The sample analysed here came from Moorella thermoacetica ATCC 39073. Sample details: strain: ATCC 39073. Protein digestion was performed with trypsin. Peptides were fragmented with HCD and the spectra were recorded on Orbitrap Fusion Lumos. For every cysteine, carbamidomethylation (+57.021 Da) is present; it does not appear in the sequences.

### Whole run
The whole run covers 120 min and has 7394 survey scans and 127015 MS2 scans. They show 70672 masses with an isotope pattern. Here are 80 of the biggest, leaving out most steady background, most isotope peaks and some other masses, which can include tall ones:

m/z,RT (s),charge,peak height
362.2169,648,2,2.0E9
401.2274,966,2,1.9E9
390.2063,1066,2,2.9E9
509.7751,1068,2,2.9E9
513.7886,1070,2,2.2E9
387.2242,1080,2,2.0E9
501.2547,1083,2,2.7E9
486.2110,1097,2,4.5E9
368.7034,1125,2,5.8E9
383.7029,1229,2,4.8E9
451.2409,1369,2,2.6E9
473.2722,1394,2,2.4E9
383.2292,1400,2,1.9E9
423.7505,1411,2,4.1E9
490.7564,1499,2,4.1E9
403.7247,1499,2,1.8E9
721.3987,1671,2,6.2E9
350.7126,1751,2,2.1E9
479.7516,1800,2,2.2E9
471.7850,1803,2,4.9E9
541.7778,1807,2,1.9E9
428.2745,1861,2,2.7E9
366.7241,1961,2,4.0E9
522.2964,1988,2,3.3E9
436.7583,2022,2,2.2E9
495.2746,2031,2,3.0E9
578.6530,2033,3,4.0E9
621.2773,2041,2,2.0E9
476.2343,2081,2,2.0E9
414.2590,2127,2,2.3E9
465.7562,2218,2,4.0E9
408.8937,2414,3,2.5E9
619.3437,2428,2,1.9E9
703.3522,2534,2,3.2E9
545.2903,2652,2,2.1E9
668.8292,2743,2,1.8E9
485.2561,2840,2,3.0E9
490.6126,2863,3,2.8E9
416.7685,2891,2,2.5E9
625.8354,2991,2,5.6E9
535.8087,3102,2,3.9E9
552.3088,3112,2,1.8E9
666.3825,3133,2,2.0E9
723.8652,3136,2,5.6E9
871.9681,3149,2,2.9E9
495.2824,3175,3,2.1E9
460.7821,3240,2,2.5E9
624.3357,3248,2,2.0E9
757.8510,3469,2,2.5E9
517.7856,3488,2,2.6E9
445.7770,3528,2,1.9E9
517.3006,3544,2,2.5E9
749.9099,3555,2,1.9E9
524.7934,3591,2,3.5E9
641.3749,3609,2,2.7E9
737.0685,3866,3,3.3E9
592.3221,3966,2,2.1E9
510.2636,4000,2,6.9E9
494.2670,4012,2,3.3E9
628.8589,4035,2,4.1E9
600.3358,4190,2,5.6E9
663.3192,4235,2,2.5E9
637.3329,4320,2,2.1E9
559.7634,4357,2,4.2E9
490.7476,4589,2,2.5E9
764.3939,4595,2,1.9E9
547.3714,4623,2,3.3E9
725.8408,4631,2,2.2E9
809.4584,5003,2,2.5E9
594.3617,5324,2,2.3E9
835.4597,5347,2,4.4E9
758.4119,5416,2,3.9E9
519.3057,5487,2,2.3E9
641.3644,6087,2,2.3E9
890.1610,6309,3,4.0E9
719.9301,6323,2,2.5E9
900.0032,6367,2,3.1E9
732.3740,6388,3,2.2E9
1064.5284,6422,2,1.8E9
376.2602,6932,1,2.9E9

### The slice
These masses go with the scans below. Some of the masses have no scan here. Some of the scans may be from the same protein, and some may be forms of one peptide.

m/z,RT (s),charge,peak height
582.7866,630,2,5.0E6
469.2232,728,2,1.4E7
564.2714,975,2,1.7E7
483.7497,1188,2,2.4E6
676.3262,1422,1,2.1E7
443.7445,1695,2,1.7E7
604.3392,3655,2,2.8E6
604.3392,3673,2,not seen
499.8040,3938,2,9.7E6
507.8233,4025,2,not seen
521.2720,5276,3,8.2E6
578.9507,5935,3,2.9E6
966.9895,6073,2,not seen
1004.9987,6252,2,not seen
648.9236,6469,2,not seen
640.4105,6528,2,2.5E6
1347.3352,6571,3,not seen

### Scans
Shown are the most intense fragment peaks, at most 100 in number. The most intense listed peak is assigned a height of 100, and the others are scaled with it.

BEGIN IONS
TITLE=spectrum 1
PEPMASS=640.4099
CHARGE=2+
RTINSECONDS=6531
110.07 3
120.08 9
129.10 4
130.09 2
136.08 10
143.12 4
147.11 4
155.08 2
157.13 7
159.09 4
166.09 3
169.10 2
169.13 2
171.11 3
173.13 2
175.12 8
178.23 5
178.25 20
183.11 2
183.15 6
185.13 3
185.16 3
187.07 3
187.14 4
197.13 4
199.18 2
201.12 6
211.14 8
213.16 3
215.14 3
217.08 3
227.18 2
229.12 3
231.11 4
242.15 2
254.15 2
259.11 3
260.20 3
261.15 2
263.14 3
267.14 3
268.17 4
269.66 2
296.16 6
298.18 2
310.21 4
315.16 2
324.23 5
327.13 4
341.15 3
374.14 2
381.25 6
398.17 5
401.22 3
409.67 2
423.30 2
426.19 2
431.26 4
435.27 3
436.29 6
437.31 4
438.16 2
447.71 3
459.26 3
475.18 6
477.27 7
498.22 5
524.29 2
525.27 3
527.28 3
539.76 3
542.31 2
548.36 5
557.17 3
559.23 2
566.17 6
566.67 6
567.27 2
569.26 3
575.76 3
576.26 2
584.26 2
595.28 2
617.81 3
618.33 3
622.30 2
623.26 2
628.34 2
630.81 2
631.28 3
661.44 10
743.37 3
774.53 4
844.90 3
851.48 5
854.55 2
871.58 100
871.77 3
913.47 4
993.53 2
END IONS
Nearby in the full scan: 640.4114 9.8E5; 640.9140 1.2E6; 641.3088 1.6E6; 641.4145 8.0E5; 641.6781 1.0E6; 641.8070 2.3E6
Top hit: [Gln->pyro-Glu]-QIAIPLLLLFR, probability 0.98
From: FAD-dependent thymidylate synthase (Moth_2482, Q2RFM5)
Ions assigned: [(120.08, "immonium F"), (175.12, "y(1)"), (197.13, "a(2)"), (268.17, "a(3)"), (296.16, "b(3)"), (324.23, "internal IPL"), (435.27, "y(3)"), (436.29, "y(7)²⁺"), (437.31, "internal IPLL"), (548.36, "y(4)"), (661.44, "y(5)"), (774.53, "y(6)"), (854.55, "y(7)-NH3"), (871.58, "y(7)")]

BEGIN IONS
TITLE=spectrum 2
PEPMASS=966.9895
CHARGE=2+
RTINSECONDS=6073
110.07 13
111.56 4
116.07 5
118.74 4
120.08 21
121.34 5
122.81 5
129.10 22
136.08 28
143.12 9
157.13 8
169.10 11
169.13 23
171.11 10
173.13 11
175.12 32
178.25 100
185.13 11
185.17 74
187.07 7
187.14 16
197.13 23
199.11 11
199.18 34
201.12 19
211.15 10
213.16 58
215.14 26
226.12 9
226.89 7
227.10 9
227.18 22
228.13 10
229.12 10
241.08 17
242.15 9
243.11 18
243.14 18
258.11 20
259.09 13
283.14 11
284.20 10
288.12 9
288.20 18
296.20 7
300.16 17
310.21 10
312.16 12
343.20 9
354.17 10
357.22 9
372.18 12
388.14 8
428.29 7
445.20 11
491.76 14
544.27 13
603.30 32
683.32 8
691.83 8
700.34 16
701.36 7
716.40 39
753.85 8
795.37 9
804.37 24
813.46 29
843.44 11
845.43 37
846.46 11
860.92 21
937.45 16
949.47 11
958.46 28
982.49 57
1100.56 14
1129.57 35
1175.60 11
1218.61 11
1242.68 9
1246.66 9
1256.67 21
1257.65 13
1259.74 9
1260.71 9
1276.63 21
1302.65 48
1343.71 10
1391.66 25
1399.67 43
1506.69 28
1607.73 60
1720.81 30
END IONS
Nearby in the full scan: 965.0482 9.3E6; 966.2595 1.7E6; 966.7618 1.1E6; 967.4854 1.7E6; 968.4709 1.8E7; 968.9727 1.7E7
Top hit: VIITDDFFHEIGREEL, probability 0.99
From: FAD-dependent thymidylate synthase (Moth_2482, Q2RFM5)
Ions assigned: [(110.07, "immonium H"), (120.08, "immonium F"), (185.17, "a(2)"), (213.16, "b(2)"), (243.14, "y(2)-H2O"), (300.16, "internal EIG"), (372.18, "y(3)-H2O"), (445.20, "internal ITDD"), (491.76, "y(8)²⁺"), (603.30, "y(5)"), (716.40, "y(6)"), (753.85, "y(12)²⁺"), (795.37, "y(13)-H2O²⁺"), (804.37, "y(13)²⁺"), (845.43, "y(7)"), (860.92, "y(14)²⁺"), (958.46, "precursor-NH3²⁺"), (982.49, "y(8)"), (1129.57, "y(9)"), (1276.63, "y(10)"), (1391.66, "y(11)"), (1506.69, "y(12)"), (1607.73, "y(13)"), (1720.81, "y(14)")]

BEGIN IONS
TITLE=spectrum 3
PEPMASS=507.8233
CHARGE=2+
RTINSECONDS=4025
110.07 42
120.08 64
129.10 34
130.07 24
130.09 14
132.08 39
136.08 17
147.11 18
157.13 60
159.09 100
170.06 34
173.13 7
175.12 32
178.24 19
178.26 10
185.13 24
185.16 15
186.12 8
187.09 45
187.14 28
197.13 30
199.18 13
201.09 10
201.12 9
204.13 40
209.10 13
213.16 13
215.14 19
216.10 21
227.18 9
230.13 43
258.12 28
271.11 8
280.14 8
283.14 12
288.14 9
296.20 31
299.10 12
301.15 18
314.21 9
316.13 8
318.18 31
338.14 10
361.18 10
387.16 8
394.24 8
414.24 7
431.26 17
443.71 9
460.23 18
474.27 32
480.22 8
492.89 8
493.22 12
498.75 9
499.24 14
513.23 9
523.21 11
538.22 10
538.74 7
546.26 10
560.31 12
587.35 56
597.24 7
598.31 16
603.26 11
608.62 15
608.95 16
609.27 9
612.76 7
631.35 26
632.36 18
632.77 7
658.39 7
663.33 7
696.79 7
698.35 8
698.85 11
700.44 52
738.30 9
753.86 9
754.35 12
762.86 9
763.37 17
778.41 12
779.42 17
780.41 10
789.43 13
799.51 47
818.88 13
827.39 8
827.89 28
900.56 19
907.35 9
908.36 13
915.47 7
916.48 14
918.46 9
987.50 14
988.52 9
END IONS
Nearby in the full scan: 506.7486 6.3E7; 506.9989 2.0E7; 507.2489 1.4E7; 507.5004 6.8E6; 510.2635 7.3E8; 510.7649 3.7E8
Top hit: ITVLIIADR with an M+1 precursor, probability 0.99
From: FAD-dependent thymidylate synthase (Moth_2482, Q2RFM5)
Ions assigned: [(175.12, "y(1)"), (187.14, "a(2)"), (197.13, "b(2)-H2O"), (215.14, "b(2)"), (296.20, "b(3)-H2O"), (314.21, "b(3)"), (361.18, "y(3)"), (474.27, "y(4)"), (587.35, "y(5)"), (700.44, "y(6)"), (799.51, "y(7)"), (900.56, "y(8)")]

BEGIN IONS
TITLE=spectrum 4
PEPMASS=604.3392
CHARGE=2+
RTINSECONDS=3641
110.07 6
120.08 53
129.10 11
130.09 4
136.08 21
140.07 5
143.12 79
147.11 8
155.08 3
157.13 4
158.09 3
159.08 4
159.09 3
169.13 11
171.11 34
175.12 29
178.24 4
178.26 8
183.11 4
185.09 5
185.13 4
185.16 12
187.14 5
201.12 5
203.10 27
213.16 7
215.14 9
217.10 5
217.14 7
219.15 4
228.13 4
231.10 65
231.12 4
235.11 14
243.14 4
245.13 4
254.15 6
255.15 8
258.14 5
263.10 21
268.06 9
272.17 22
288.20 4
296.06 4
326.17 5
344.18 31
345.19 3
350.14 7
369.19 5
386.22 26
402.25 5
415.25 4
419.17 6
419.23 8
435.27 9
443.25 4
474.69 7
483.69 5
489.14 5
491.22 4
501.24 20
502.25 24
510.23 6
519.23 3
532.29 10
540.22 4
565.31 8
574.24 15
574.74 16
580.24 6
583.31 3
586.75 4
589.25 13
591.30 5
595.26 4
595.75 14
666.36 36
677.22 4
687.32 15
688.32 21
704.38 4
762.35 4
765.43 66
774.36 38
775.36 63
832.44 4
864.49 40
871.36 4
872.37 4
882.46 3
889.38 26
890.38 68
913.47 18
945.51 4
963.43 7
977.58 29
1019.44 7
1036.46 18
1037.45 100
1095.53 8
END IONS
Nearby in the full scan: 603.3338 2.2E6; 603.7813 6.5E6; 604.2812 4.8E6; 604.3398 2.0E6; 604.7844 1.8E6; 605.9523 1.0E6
Top hit: TELVVTYNLR, probability 0.99
From: FAD-dependent thymidylate synthase (Moth_2482, Q2RFM5)
Ions assigned: [(136.08, "immonium Y"), (158.09, "y(1)-NH3"), (175.12, "y(1)"), (203.10, "a(2)"), (231.10, "b(2)"), (288.20, "y(2)"), (326.17, "b(3)-H2O"), (344.18, "b(3)"), (402.25, "y(3)"), (415.25, "a(4)"), (443.25, "b(4)"), (565.31, "y(4)"), (666.36, "y(5)"), (765.43, "y(6)"), (864.49, "y(7)"), (977.58, "y(8)")]

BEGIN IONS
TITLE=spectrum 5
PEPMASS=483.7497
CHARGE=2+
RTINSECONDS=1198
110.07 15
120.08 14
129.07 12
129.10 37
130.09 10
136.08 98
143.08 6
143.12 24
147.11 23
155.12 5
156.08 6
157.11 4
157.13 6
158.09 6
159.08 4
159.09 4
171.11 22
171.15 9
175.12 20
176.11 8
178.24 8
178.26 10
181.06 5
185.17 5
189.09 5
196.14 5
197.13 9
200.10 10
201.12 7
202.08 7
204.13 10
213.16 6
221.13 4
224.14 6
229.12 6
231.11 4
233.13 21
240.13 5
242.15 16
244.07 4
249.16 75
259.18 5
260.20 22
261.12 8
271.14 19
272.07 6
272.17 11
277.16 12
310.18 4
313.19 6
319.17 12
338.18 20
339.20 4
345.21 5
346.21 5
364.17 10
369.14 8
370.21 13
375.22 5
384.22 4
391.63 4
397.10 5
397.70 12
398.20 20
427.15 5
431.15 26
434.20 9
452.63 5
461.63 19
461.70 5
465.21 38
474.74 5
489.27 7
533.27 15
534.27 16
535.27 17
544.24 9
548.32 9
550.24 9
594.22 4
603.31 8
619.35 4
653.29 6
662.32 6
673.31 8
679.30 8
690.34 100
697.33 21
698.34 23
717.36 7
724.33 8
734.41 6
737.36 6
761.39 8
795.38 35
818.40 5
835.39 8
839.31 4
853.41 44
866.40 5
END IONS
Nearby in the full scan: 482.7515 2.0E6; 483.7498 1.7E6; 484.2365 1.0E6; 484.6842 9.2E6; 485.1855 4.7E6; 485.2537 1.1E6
Top hit: LYSNNDLK, probability 0.99
From: Transcriptional regulator, MerR family (Moth_1450, Q2RIH9)
Ions assigned: [(129.10, "y(1)-H2O"), (130.09, "y(1)-NH3"), (136.08, "immonium Y"), (147.11, "y(1)"), (249.16, "a(2)"), (260.20, "y(2)"), (277.16, "b(2)"), (375.22, "y(3)"), (431.15, "internal SNND"), (489.27, "y(4)"), (603.31, "y(5)"), (673.31, "y(6)-NH3"), (690.34, "y(6)"), (853.41, "y(7)")]

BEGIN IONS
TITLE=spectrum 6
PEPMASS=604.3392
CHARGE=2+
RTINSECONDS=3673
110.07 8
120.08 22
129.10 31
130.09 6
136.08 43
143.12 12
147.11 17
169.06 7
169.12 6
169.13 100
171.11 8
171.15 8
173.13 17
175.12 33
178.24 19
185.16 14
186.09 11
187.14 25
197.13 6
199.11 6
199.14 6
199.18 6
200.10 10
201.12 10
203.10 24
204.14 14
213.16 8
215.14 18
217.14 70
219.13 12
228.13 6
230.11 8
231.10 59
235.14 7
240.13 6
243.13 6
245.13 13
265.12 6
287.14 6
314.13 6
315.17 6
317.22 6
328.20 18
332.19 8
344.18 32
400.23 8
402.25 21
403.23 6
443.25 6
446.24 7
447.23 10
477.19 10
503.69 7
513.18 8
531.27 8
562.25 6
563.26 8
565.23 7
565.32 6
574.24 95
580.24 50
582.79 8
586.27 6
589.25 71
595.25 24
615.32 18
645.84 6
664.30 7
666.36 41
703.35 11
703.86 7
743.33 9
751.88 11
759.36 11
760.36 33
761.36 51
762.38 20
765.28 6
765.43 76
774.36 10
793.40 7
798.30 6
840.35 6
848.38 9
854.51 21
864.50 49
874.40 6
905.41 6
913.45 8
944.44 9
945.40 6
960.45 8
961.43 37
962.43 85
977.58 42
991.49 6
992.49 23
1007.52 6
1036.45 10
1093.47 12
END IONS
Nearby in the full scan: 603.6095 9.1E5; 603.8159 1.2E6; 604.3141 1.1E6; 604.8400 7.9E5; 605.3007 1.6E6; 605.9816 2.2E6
Same precursor as scan 4. Shared peaks include that scan's b(3), b(4), y(1), y(3), y(5), y(6), y(7) and y(8).
Top hit: TELVVTYNLR, probability 0.99
From: FAD-dependent thymidylate synthase (Moth_2482, Q2RFM5)
Ions assigned: [(136.08, "immonium Y"), (175.12, "y(1)"), (203.10, "a(2)"), (231.10, "b(2)"), (344.18, "b(3)"), (402.25, "y(3)"), (443.25, "b(4)"), (666.36, "y(5)"), (765.43, "y(6)"), (864.50, "y(7)"), (977.58, "y(8)")]

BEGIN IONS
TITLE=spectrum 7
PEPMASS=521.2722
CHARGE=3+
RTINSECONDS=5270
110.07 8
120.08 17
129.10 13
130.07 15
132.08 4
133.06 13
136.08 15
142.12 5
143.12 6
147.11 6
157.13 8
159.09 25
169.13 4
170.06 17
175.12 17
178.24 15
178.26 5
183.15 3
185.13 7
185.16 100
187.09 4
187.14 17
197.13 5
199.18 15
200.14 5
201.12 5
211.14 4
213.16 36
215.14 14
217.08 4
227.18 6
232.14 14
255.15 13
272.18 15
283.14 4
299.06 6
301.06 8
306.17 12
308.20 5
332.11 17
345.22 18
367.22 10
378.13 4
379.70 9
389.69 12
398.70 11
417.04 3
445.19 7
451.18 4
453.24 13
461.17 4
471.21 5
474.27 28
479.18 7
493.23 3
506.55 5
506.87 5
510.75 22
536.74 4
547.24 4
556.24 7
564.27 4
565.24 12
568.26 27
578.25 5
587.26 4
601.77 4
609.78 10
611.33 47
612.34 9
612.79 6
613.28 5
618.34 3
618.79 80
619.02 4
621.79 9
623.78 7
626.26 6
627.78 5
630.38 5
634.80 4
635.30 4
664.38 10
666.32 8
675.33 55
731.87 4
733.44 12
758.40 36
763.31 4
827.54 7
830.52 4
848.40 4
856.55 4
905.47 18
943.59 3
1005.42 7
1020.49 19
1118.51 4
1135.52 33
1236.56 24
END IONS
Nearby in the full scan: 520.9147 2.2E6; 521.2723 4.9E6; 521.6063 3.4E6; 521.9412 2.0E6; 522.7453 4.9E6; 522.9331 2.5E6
Against scan 2, the neutral mass is about 371.17 Da lighter. Shared peaks include scan 2's b(2). Shifted by that mass, divided by the ion's charge: that scan's y(6) to 345.22 (y(3) here), y(7) to 474.27 (y(4) here), y(8) to 611.33 (y(5) here), y(8)²⁺ to 306.17 (y(5)²⁺ here), y(9) to 758.40 (y(6) here).
Top hit: VIITDDFFHEIGR, probability 0.99
From: FAD-dependent thymidylate synthase (Moth_2482, Q2RFM5)
Ions assigned: [(110.07, "immonium H"), (120.08, "immonium F"), (175.12, "y(1)"), (185.16, "a(2)"), (187.14, "internal IT-CO"), (197.13, "internal IT-H2O"), (199.18, "internal II-CO"), (213.16, "b(2)"), (215.14, "internal IT"), (217.08, "internal TD"), (227.18, "internal II"), (232.14, "y(2)"), (306.17, "y(5)²⁺"), (332.11, "internal TDD"), (345.22, "y(3)"), (378.13, "internal DDF"), (379.70, "y(6)²⁺"), (445.19, "internal ITDD"), (453.24, "y(7)²⁺"), (474.27, "y(4)"), (479.18, "internal TDDF"), (510.75, "y(8)²⁺"), (568.26, "y(9)²⁺"), (609.78, "y(10)-H2O²⁺"), (611.33, "y(5)"), (618.79, "y(10)²⁺"), (666.32, "y(11)-H2O²⁺"), (675.33, "y(11)²⁺"), (731.87, "y(12)²⁺"), (758.40, "y(6)"), (905.47, "y(7)"), (1020.49, "y(8)"), (1135.52, "y(9)"), (1236.56, "y(10)")]

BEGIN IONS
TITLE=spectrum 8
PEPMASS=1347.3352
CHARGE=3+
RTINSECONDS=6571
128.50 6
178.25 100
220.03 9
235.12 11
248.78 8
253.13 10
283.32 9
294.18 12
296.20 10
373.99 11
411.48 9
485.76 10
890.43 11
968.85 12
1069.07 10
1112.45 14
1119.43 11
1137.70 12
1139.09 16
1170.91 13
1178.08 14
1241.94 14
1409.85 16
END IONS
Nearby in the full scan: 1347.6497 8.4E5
Top hit: not identified

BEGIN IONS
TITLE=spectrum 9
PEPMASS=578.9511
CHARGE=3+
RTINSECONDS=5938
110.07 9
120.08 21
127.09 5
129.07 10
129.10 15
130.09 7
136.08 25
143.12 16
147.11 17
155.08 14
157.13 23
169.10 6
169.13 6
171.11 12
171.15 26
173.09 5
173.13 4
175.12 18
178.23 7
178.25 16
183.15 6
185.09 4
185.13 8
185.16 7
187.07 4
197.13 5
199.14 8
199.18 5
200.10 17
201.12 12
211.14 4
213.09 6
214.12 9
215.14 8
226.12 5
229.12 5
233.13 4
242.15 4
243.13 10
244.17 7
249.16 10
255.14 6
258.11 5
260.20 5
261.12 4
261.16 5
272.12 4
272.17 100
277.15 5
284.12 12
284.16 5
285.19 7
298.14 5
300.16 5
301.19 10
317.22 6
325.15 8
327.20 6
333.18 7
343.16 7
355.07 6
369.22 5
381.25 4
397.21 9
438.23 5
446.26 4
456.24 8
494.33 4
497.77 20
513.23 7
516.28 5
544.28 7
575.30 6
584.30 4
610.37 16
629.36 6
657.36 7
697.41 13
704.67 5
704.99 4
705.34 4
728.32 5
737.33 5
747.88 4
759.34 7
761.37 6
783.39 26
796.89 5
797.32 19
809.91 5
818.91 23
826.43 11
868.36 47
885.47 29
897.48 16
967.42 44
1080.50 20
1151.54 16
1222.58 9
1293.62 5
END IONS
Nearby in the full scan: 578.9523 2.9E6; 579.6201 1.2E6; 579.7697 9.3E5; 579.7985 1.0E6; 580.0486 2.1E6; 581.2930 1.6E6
Top hit: not identified

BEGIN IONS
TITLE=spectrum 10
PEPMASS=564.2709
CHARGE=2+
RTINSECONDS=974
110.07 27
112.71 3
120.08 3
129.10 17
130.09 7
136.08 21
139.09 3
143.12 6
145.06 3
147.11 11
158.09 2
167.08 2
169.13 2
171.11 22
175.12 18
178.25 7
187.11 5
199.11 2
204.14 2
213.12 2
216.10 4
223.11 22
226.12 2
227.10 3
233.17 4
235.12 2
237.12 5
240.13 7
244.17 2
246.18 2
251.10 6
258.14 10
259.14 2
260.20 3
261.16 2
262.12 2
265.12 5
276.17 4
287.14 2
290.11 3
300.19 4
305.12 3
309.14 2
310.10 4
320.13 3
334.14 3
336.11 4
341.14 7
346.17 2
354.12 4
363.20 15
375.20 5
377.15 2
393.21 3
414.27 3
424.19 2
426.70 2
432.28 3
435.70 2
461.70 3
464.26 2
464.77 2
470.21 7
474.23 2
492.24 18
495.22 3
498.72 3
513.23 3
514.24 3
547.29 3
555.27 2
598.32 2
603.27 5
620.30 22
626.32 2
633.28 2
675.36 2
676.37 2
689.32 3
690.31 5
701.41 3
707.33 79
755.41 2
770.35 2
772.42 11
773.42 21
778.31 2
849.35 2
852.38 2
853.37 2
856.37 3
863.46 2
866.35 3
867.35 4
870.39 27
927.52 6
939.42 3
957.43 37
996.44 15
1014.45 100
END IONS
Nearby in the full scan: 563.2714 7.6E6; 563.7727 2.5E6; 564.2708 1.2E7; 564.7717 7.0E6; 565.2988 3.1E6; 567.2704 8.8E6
Top hit: IGSYSQESTR, probability 0.99
From: FAD-dependent thymidylate synthase (Moth_2482, Q2RFM5)
Ions assigned: [(136.08, "immonium Y"), (143.12, "a(2)"), (145.06, "internal GS"), (158.09, "y(1)-NH3"), (171.11, "b(2)"), (175.12, "y(1)"), (216.10, "internal SQ"), (223.11, "internal SY-CO"), (240.13, "b(3)-H2O"), (251.10, "internal SY"), (258.14, "b(3)"), (259.14, "y(2)-NH3"), (276.17, "y(2)"), (346.17, "y(3)-NH3"), (363.20, "y(3)"), (426.70, "y(7)-H2O²⁺"), (435.70, "y(7)²⁺"), (470.21, "y(8)-H2O²⁺"), (474.23, "y(4)-H2O"), (492.24, "y(4)"), (498.72, "y(9)-H2O²⁺"), (555.27, "precursor-H2O²⁺"), (603.27, "y(5)-NH3"), (620.30, "y(5)"), (689.32, "y(6)-H2O"), (690.31, "y(6)-NH3"), (707.33, "y(6)"), (852.38, "b(8)"), (853.37, "y(7)-NH3"), (870.39, "y(7)"), (939.42, "y(8)-H2O"), (957.43, "y(8)"), (996.44, "y(9)-H2O"), (1014.45, "y(9)")]

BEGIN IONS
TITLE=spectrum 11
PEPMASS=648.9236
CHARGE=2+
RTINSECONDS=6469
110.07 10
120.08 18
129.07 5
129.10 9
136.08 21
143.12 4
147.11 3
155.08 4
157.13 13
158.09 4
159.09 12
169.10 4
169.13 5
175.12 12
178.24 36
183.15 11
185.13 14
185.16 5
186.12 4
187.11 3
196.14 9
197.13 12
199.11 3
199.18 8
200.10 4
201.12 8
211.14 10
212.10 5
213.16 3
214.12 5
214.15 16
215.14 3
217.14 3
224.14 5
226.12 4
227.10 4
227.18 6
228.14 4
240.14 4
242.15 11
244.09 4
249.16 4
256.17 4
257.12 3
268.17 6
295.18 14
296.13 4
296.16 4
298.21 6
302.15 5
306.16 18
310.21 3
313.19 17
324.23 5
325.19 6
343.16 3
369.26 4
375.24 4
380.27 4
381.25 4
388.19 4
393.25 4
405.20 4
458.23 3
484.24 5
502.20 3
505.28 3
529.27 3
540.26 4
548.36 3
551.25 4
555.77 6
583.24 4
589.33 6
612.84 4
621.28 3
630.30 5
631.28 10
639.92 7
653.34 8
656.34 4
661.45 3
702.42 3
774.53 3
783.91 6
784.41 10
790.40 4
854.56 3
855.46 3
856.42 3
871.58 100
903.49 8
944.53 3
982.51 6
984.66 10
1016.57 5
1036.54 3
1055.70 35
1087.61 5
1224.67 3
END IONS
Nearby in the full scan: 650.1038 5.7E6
Compared with scan 1, this peptide measures about 17.03 Da heavier. Recurring here: scan 1's y(1), y(4), y(5), y(6) and y(7). Moved by the same mass: that scan's b(3) to 313.19.
Top hit: QIAIPLLLLFR, probability 0.99
From: FAD-dependent thymidylate synthase (Moth_2482, Q2RFM5)
Ions assigned: [(120.08, "immonium F"), (158.09, "y(1)-NH3"), (175.12, "y(1)"), (214.15, "a(2)"), (224.14, "b(2)-H2O"), (242.15, "b(2)"), (295.18, "b(3)-H2O"), (296.16, "b(3)-NH3"), (298.21, "internal IAI"), (313.19, "b(3)"), (324.23, "internal IPL"), (548.36, "y(4)"), (639.92, "precursor-H2O²⁺"), (661.45, "y(5)"), (774.53, "y(6)"), (871.58, "y(7)"), (984.66, "y(8)"), (1055.70, "y(9)")]

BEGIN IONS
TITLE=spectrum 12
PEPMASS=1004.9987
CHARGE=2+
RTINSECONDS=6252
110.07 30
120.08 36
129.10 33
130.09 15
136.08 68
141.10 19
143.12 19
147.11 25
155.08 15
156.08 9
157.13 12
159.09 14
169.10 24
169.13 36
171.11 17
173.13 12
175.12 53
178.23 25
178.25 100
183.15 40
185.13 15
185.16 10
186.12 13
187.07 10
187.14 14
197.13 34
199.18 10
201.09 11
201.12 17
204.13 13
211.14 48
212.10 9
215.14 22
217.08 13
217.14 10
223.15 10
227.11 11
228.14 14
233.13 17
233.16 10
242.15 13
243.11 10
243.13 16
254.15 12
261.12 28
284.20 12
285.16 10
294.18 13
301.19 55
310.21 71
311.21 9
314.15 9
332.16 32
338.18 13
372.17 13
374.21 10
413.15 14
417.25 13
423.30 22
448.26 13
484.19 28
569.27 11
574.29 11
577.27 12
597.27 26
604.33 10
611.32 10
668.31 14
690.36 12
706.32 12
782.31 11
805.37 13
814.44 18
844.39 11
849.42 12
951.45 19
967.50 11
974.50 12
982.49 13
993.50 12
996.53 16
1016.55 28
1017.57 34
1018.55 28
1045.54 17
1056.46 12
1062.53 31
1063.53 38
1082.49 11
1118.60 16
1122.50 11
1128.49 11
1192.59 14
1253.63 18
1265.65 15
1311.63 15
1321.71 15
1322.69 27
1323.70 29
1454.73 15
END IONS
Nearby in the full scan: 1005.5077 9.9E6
Top hit: LPVLFEDINYDQNFPGK, probability 0.90
From: FAD-dependent thymidylate synthase (Moth_2482, Q2RFM5)
Ions assigned: [(120.08, "immonium F"), (129.10, "y(1)-H2O"), (130.09, "y(1)-NH3"), (136.08, "immonium Y"), (147.11, "y(1)"), (183.15, "a(2)"), (186.12, "y(2)-H2O"), (204.13, "y(2)"), (211.14, "b(2)"), (301.19, "y(3)"), (310.21, "b(3)"), (423.30, "b(4)"), (448.26, "y(4)"), (690.36, "y(6)"), (814.44, "b(7)"), (1082.49, "y(9)")]

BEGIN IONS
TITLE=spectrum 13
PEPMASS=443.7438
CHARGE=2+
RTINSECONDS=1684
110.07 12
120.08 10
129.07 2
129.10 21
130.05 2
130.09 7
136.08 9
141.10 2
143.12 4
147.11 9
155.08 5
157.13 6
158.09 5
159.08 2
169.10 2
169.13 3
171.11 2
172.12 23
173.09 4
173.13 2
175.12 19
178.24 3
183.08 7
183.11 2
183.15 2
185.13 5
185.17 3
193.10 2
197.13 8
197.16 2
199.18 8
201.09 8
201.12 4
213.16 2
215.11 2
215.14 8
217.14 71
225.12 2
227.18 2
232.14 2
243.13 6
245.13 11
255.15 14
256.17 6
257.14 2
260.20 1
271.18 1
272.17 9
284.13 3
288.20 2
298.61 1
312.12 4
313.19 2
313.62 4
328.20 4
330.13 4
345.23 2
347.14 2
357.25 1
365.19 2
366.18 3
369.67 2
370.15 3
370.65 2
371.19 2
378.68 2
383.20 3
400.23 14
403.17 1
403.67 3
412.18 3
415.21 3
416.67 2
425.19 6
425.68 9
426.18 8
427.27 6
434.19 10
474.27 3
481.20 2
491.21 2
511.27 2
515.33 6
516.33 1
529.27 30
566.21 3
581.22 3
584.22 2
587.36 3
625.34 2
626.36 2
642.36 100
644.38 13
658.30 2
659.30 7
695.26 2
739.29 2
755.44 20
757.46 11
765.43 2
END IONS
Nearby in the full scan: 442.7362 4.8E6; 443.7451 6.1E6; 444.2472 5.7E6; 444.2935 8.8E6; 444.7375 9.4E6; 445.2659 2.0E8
Top hit: MIIEQPR, probability 0.99
From: FAD-dependent thymidylate synthase (Moth_2482, Q2RFM5)
Ions assigned: [(158.09, "y(1)-NH3"), (175.12, "y(1)"), (199.18, "internal II-CO"), (215.14, "internal IE-CO"), (217.14, "a(2)"), (225.12, "internal IE-H2O"), (227.18, "internal II"), (243.13, "internal IE"), (245.13, "b(2)"), (255.15, "y(2)-NH3"), (272.17, "y(2)"), (371.19, "internal IEQ"), (383.20, "y(3)-NH3"), (400.23, "y(3)"), (511.27, "y(4)-H2O"), (529.27, "y(4)"), (625.34, "y(5)-NH3"), (642.36, "y(5)"), (755.44, "y(6)")]

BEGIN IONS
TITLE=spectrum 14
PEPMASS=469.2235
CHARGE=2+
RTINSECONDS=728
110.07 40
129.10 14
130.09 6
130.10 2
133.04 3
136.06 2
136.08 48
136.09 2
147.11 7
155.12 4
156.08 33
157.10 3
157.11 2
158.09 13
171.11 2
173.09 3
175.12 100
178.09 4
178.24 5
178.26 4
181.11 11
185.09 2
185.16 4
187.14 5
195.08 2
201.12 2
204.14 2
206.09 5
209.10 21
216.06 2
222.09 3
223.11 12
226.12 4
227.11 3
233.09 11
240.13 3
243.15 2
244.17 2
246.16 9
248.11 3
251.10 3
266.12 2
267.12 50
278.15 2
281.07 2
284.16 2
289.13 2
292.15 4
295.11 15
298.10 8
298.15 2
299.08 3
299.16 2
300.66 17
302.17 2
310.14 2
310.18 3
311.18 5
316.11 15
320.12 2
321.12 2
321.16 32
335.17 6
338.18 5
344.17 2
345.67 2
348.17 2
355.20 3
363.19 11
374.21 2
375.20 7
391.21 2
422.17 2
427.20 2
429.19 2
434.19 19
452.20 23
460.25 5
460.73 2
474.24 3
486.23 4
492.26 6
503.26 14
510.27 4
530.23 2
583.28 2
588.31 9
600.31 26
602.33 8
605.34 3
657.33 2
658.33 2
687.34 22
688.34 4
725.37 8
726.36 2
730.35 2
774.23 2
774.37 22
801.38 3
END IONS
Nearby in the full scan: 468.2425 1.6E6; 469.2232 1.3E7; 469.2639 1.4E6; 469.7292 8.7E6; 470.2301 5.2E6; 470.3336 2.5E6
Top hit: YSSPQEAR, probability 0.99
From: FAD-dependent thymidylate synthase (Moth_2482, Q2RFM5)
Ions assigned: [(136.08, "immonium Y"), (157.11, "y(1)-H2O"), (158.09, "y(1)-NH3"), (175.12, "y(1)"), (223.11, "a(2)"), (233.09, "b(2)-H2O"), (246.16, "y(2)"), (251.10, "b(2)"), (292.15, "y(5)-NH3²⁺"), (300.66, "y(5)²⁺"), (320.12, "b(3)-H2O"), (335.17, "y(6)-H2O²⁺"), (375.20, "y(3)"), (486.23, "y(4)-NH3"), (503.26, "y(4)"), (583.28, "y(5)-NH3"), (600.31, "y(5)"), (687.34, "y(6)"), (774.37, "y(7)")]

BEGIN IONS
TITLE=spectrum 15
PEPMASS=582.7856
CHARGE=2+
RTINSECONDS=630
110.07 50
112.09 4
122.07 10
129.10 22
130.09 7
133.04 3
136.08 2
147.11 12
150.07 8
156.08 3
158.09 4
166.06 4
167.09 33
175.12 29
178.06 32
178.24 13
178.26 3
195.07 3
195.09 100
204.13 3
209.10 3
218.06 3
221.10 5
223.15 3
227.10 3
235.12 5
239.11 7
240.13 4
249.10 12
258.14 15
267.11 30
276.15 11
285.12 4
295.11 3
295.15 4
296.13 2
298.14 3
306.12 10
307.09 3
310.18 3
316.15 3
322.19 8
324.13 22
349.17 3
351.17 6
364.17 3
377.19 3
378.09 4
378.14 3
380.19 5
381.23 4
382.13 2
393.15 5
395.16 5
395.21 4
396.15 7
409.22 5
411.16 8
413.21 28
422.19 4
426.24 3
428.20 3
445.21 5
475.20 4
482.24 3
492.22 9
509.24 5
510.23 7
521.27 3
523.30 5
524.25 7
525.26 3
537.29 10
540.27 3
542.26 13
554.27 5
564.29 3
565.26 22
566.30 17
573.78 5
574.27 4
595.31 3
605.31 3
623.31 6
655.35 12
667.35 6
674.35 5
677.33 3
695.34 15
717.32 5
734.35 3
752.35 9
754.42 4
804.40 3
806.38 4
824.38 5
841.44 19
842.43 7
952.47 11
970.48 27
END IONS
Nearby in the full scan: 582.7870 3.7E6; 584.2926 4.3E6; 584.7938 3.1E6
Top hit: GHESVIEHEK, probability 0.99
From: FAD-dependent thymidylate synthase (Moth_2482, Q2RFM5)
Ions assigned: [(110.07, "immonium H"), (129.10, "y(1)-H2O"), (130.09, "y(1)-NH3"), (147.11, "y(1)"), (167.09, "a(2)"), (195.09, "b(2)"), (239.11, "internal HE-CO"), (249.10, "internal HE-H2O"), (258.14, "y(2)-H2O"), (267.11, "internal HE"), (276.15, "y(2)"), (296.13, "a(3)"), (298.14, "internal ESV-H2O"), (306.12, "b(3)-H2O"), (316.15, "internal ESV"), (324.13, "b(3)"), (378.14, "internal EHE-H2O"), (380.19, "internal IEH"), (393.15, "b(4)-H2O"), (395.21, "y(3)-H2O"), (396.15, "internal EHE"), (411.16, "b(4)"), (413.21, "y(3)"), (445.21, "b(8)²⁺"), (492.22, "b(5)-H2O"), (510.23, "b(5)"), (524.25, "y(4)-H2O"), (542.26, "y(4)"), (554.27, "y(9)²⁺"), (573.78, "precursor-H2O²⁺"), (574.27, "precursor-NH3²⁺"), (605.31, "b(6)-H2O"), (623.31, "b(6)"), (655.35, "y(5)"), (734.35, "b(7)-H2O"), (752.35, "b(7)"), (754.42, "y(6)"), (841.44, "y(7)"), (952.47, "y(8)-H2O"), (970.48, "y(8)")]

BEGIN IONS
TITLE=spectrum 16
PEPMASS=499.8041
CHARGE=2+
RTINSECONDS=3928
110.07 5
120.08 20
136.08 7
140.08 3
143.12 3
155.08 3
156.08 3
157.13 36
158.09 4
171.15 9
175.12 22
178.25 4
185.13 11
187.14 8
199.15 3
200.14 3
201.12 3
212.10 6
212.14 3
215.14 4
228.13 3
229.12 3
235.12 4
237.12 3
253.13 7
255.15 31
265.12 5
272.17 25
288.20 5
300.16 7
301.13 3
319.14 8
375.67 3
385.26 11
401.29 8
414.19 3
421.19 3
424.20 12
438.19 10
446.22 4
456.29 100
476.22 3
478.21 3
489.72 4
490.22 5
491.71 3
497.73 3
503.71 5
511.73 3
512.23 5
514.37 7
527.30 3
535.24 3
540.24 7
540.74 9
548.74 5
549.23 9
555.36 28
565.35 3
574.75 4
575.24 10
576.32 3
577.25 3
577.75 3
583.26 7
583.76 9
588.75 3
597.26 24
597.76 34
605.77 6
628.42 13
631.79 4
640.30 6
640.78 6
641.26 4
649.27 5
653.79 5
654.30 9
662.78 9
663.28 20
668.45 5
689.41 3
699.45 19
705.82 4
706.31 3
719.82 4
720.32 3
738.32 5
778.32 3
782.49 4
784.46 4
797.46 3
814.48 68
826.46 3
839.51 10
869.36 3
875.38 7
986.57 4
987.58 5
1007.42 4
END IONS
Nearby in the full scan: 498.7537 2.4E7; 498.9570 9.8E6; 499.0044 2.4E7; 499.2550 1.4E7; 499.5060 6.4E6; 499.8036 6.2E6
Top hit: ALDANLILR, probability 0.99
From: FAD-dependent thymidylate synthase (Moth_2482, Q2RFM5)
Ions assigned: [(157.13, "a(2)"), (158.09, "y(1)-NH3"), (175.12, "y(1)"), (185.13, "b(2)"), (288.20, "y(2)"), (300.16, "b(3)"), (401.29, "y(3)"), (514.37, "y(4)"), (628.42, "y(5)"), (699.45, "y(6)"), (797.46, "y(7)-NH3"), (814.48, "y(7)")]
Further peaks fit a co-eluting peptide: MPGGPHEYHFGNLVALPR, 4+, precursor 498.75. Ions: y(2) 272.17, y(3) 385.26, y(4) 456.29, y(5) 555.36, b(6) 577.25, y(6) 668.45, y(7) 782.49, y(8) 839.51, b(8) 869.36, y(9) 986.57

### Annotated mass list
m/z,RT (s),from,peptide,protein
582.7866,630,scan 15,GHESVIEHEK,FAD-dependent thymidylate synthase (Q2RFM5)
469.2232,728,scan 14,YSSPQEAR,FAD-dependent thymidylate synthase (Q2RFM5)
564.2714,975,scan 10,IGSYSQESTR,FAD-dependent thymidylate synthase (Q2RFM5)
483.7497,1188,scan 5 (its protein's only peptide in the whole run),LYSNNDLK,"Transcriptional regulator, MerR family (Q2RIH9) (rests on one peptide)"
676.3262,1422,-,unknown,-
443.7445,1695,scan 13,MIIEQPR,FAD-dependent thymidylate synthase (Q2RFM5)
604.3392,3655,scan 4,TELVVTYNLR,FAD-dependent thymidylate synthase (Q2RFM5)
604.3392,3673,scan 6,TELVVTYNLR,FAD-dependent thymidylate synthase (Q2RFM5)
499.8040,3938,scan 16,ALDANLILR,FAD-dependent thymidylate synthase (Q2RFM5)
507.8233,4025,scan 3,ITVLIIADR with an M+1 precursor,FAD-dependent thymidylate synthase (Q2RFM5)
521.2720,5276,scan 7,VIITDDFFHEIGR,FAD-dependent thymidylate synthase (Q2RFM5)
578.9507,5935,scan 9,unknown,-
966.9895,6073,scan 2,VIITDDFFHEIGREEL,FAD-dependent thymidylate synthase (Q2RFM5)
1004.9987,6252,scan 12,LPVLFEDINYDQNFPGK,FAD-dependent thymidylate synthase (Q2RFM5)
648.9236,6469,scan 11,QIAIPLLLLFR,FAD-dependent thymidylate synthase (Q2RFM5)
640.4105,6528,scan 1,[Gln->pyro-Glu]-QIAIPLLLLFR,FAD-dependent thymidylate synthase (Q2RFM5)
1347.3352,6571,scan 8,unknown,-

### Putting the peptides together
- Scans 1, 2, 3, 4, 6, 7, 10, 11, 12, 13, 14, 15 and 16: 11 peptides of FAD-dependent thymidylate synthase (Moth_2482, Q2RFM5). These scans cover residues 1-7, 14-22, 53-71, 82-91, 138-145, 154-163, 183-193, 196-212 and 217-232 of its 232 residues.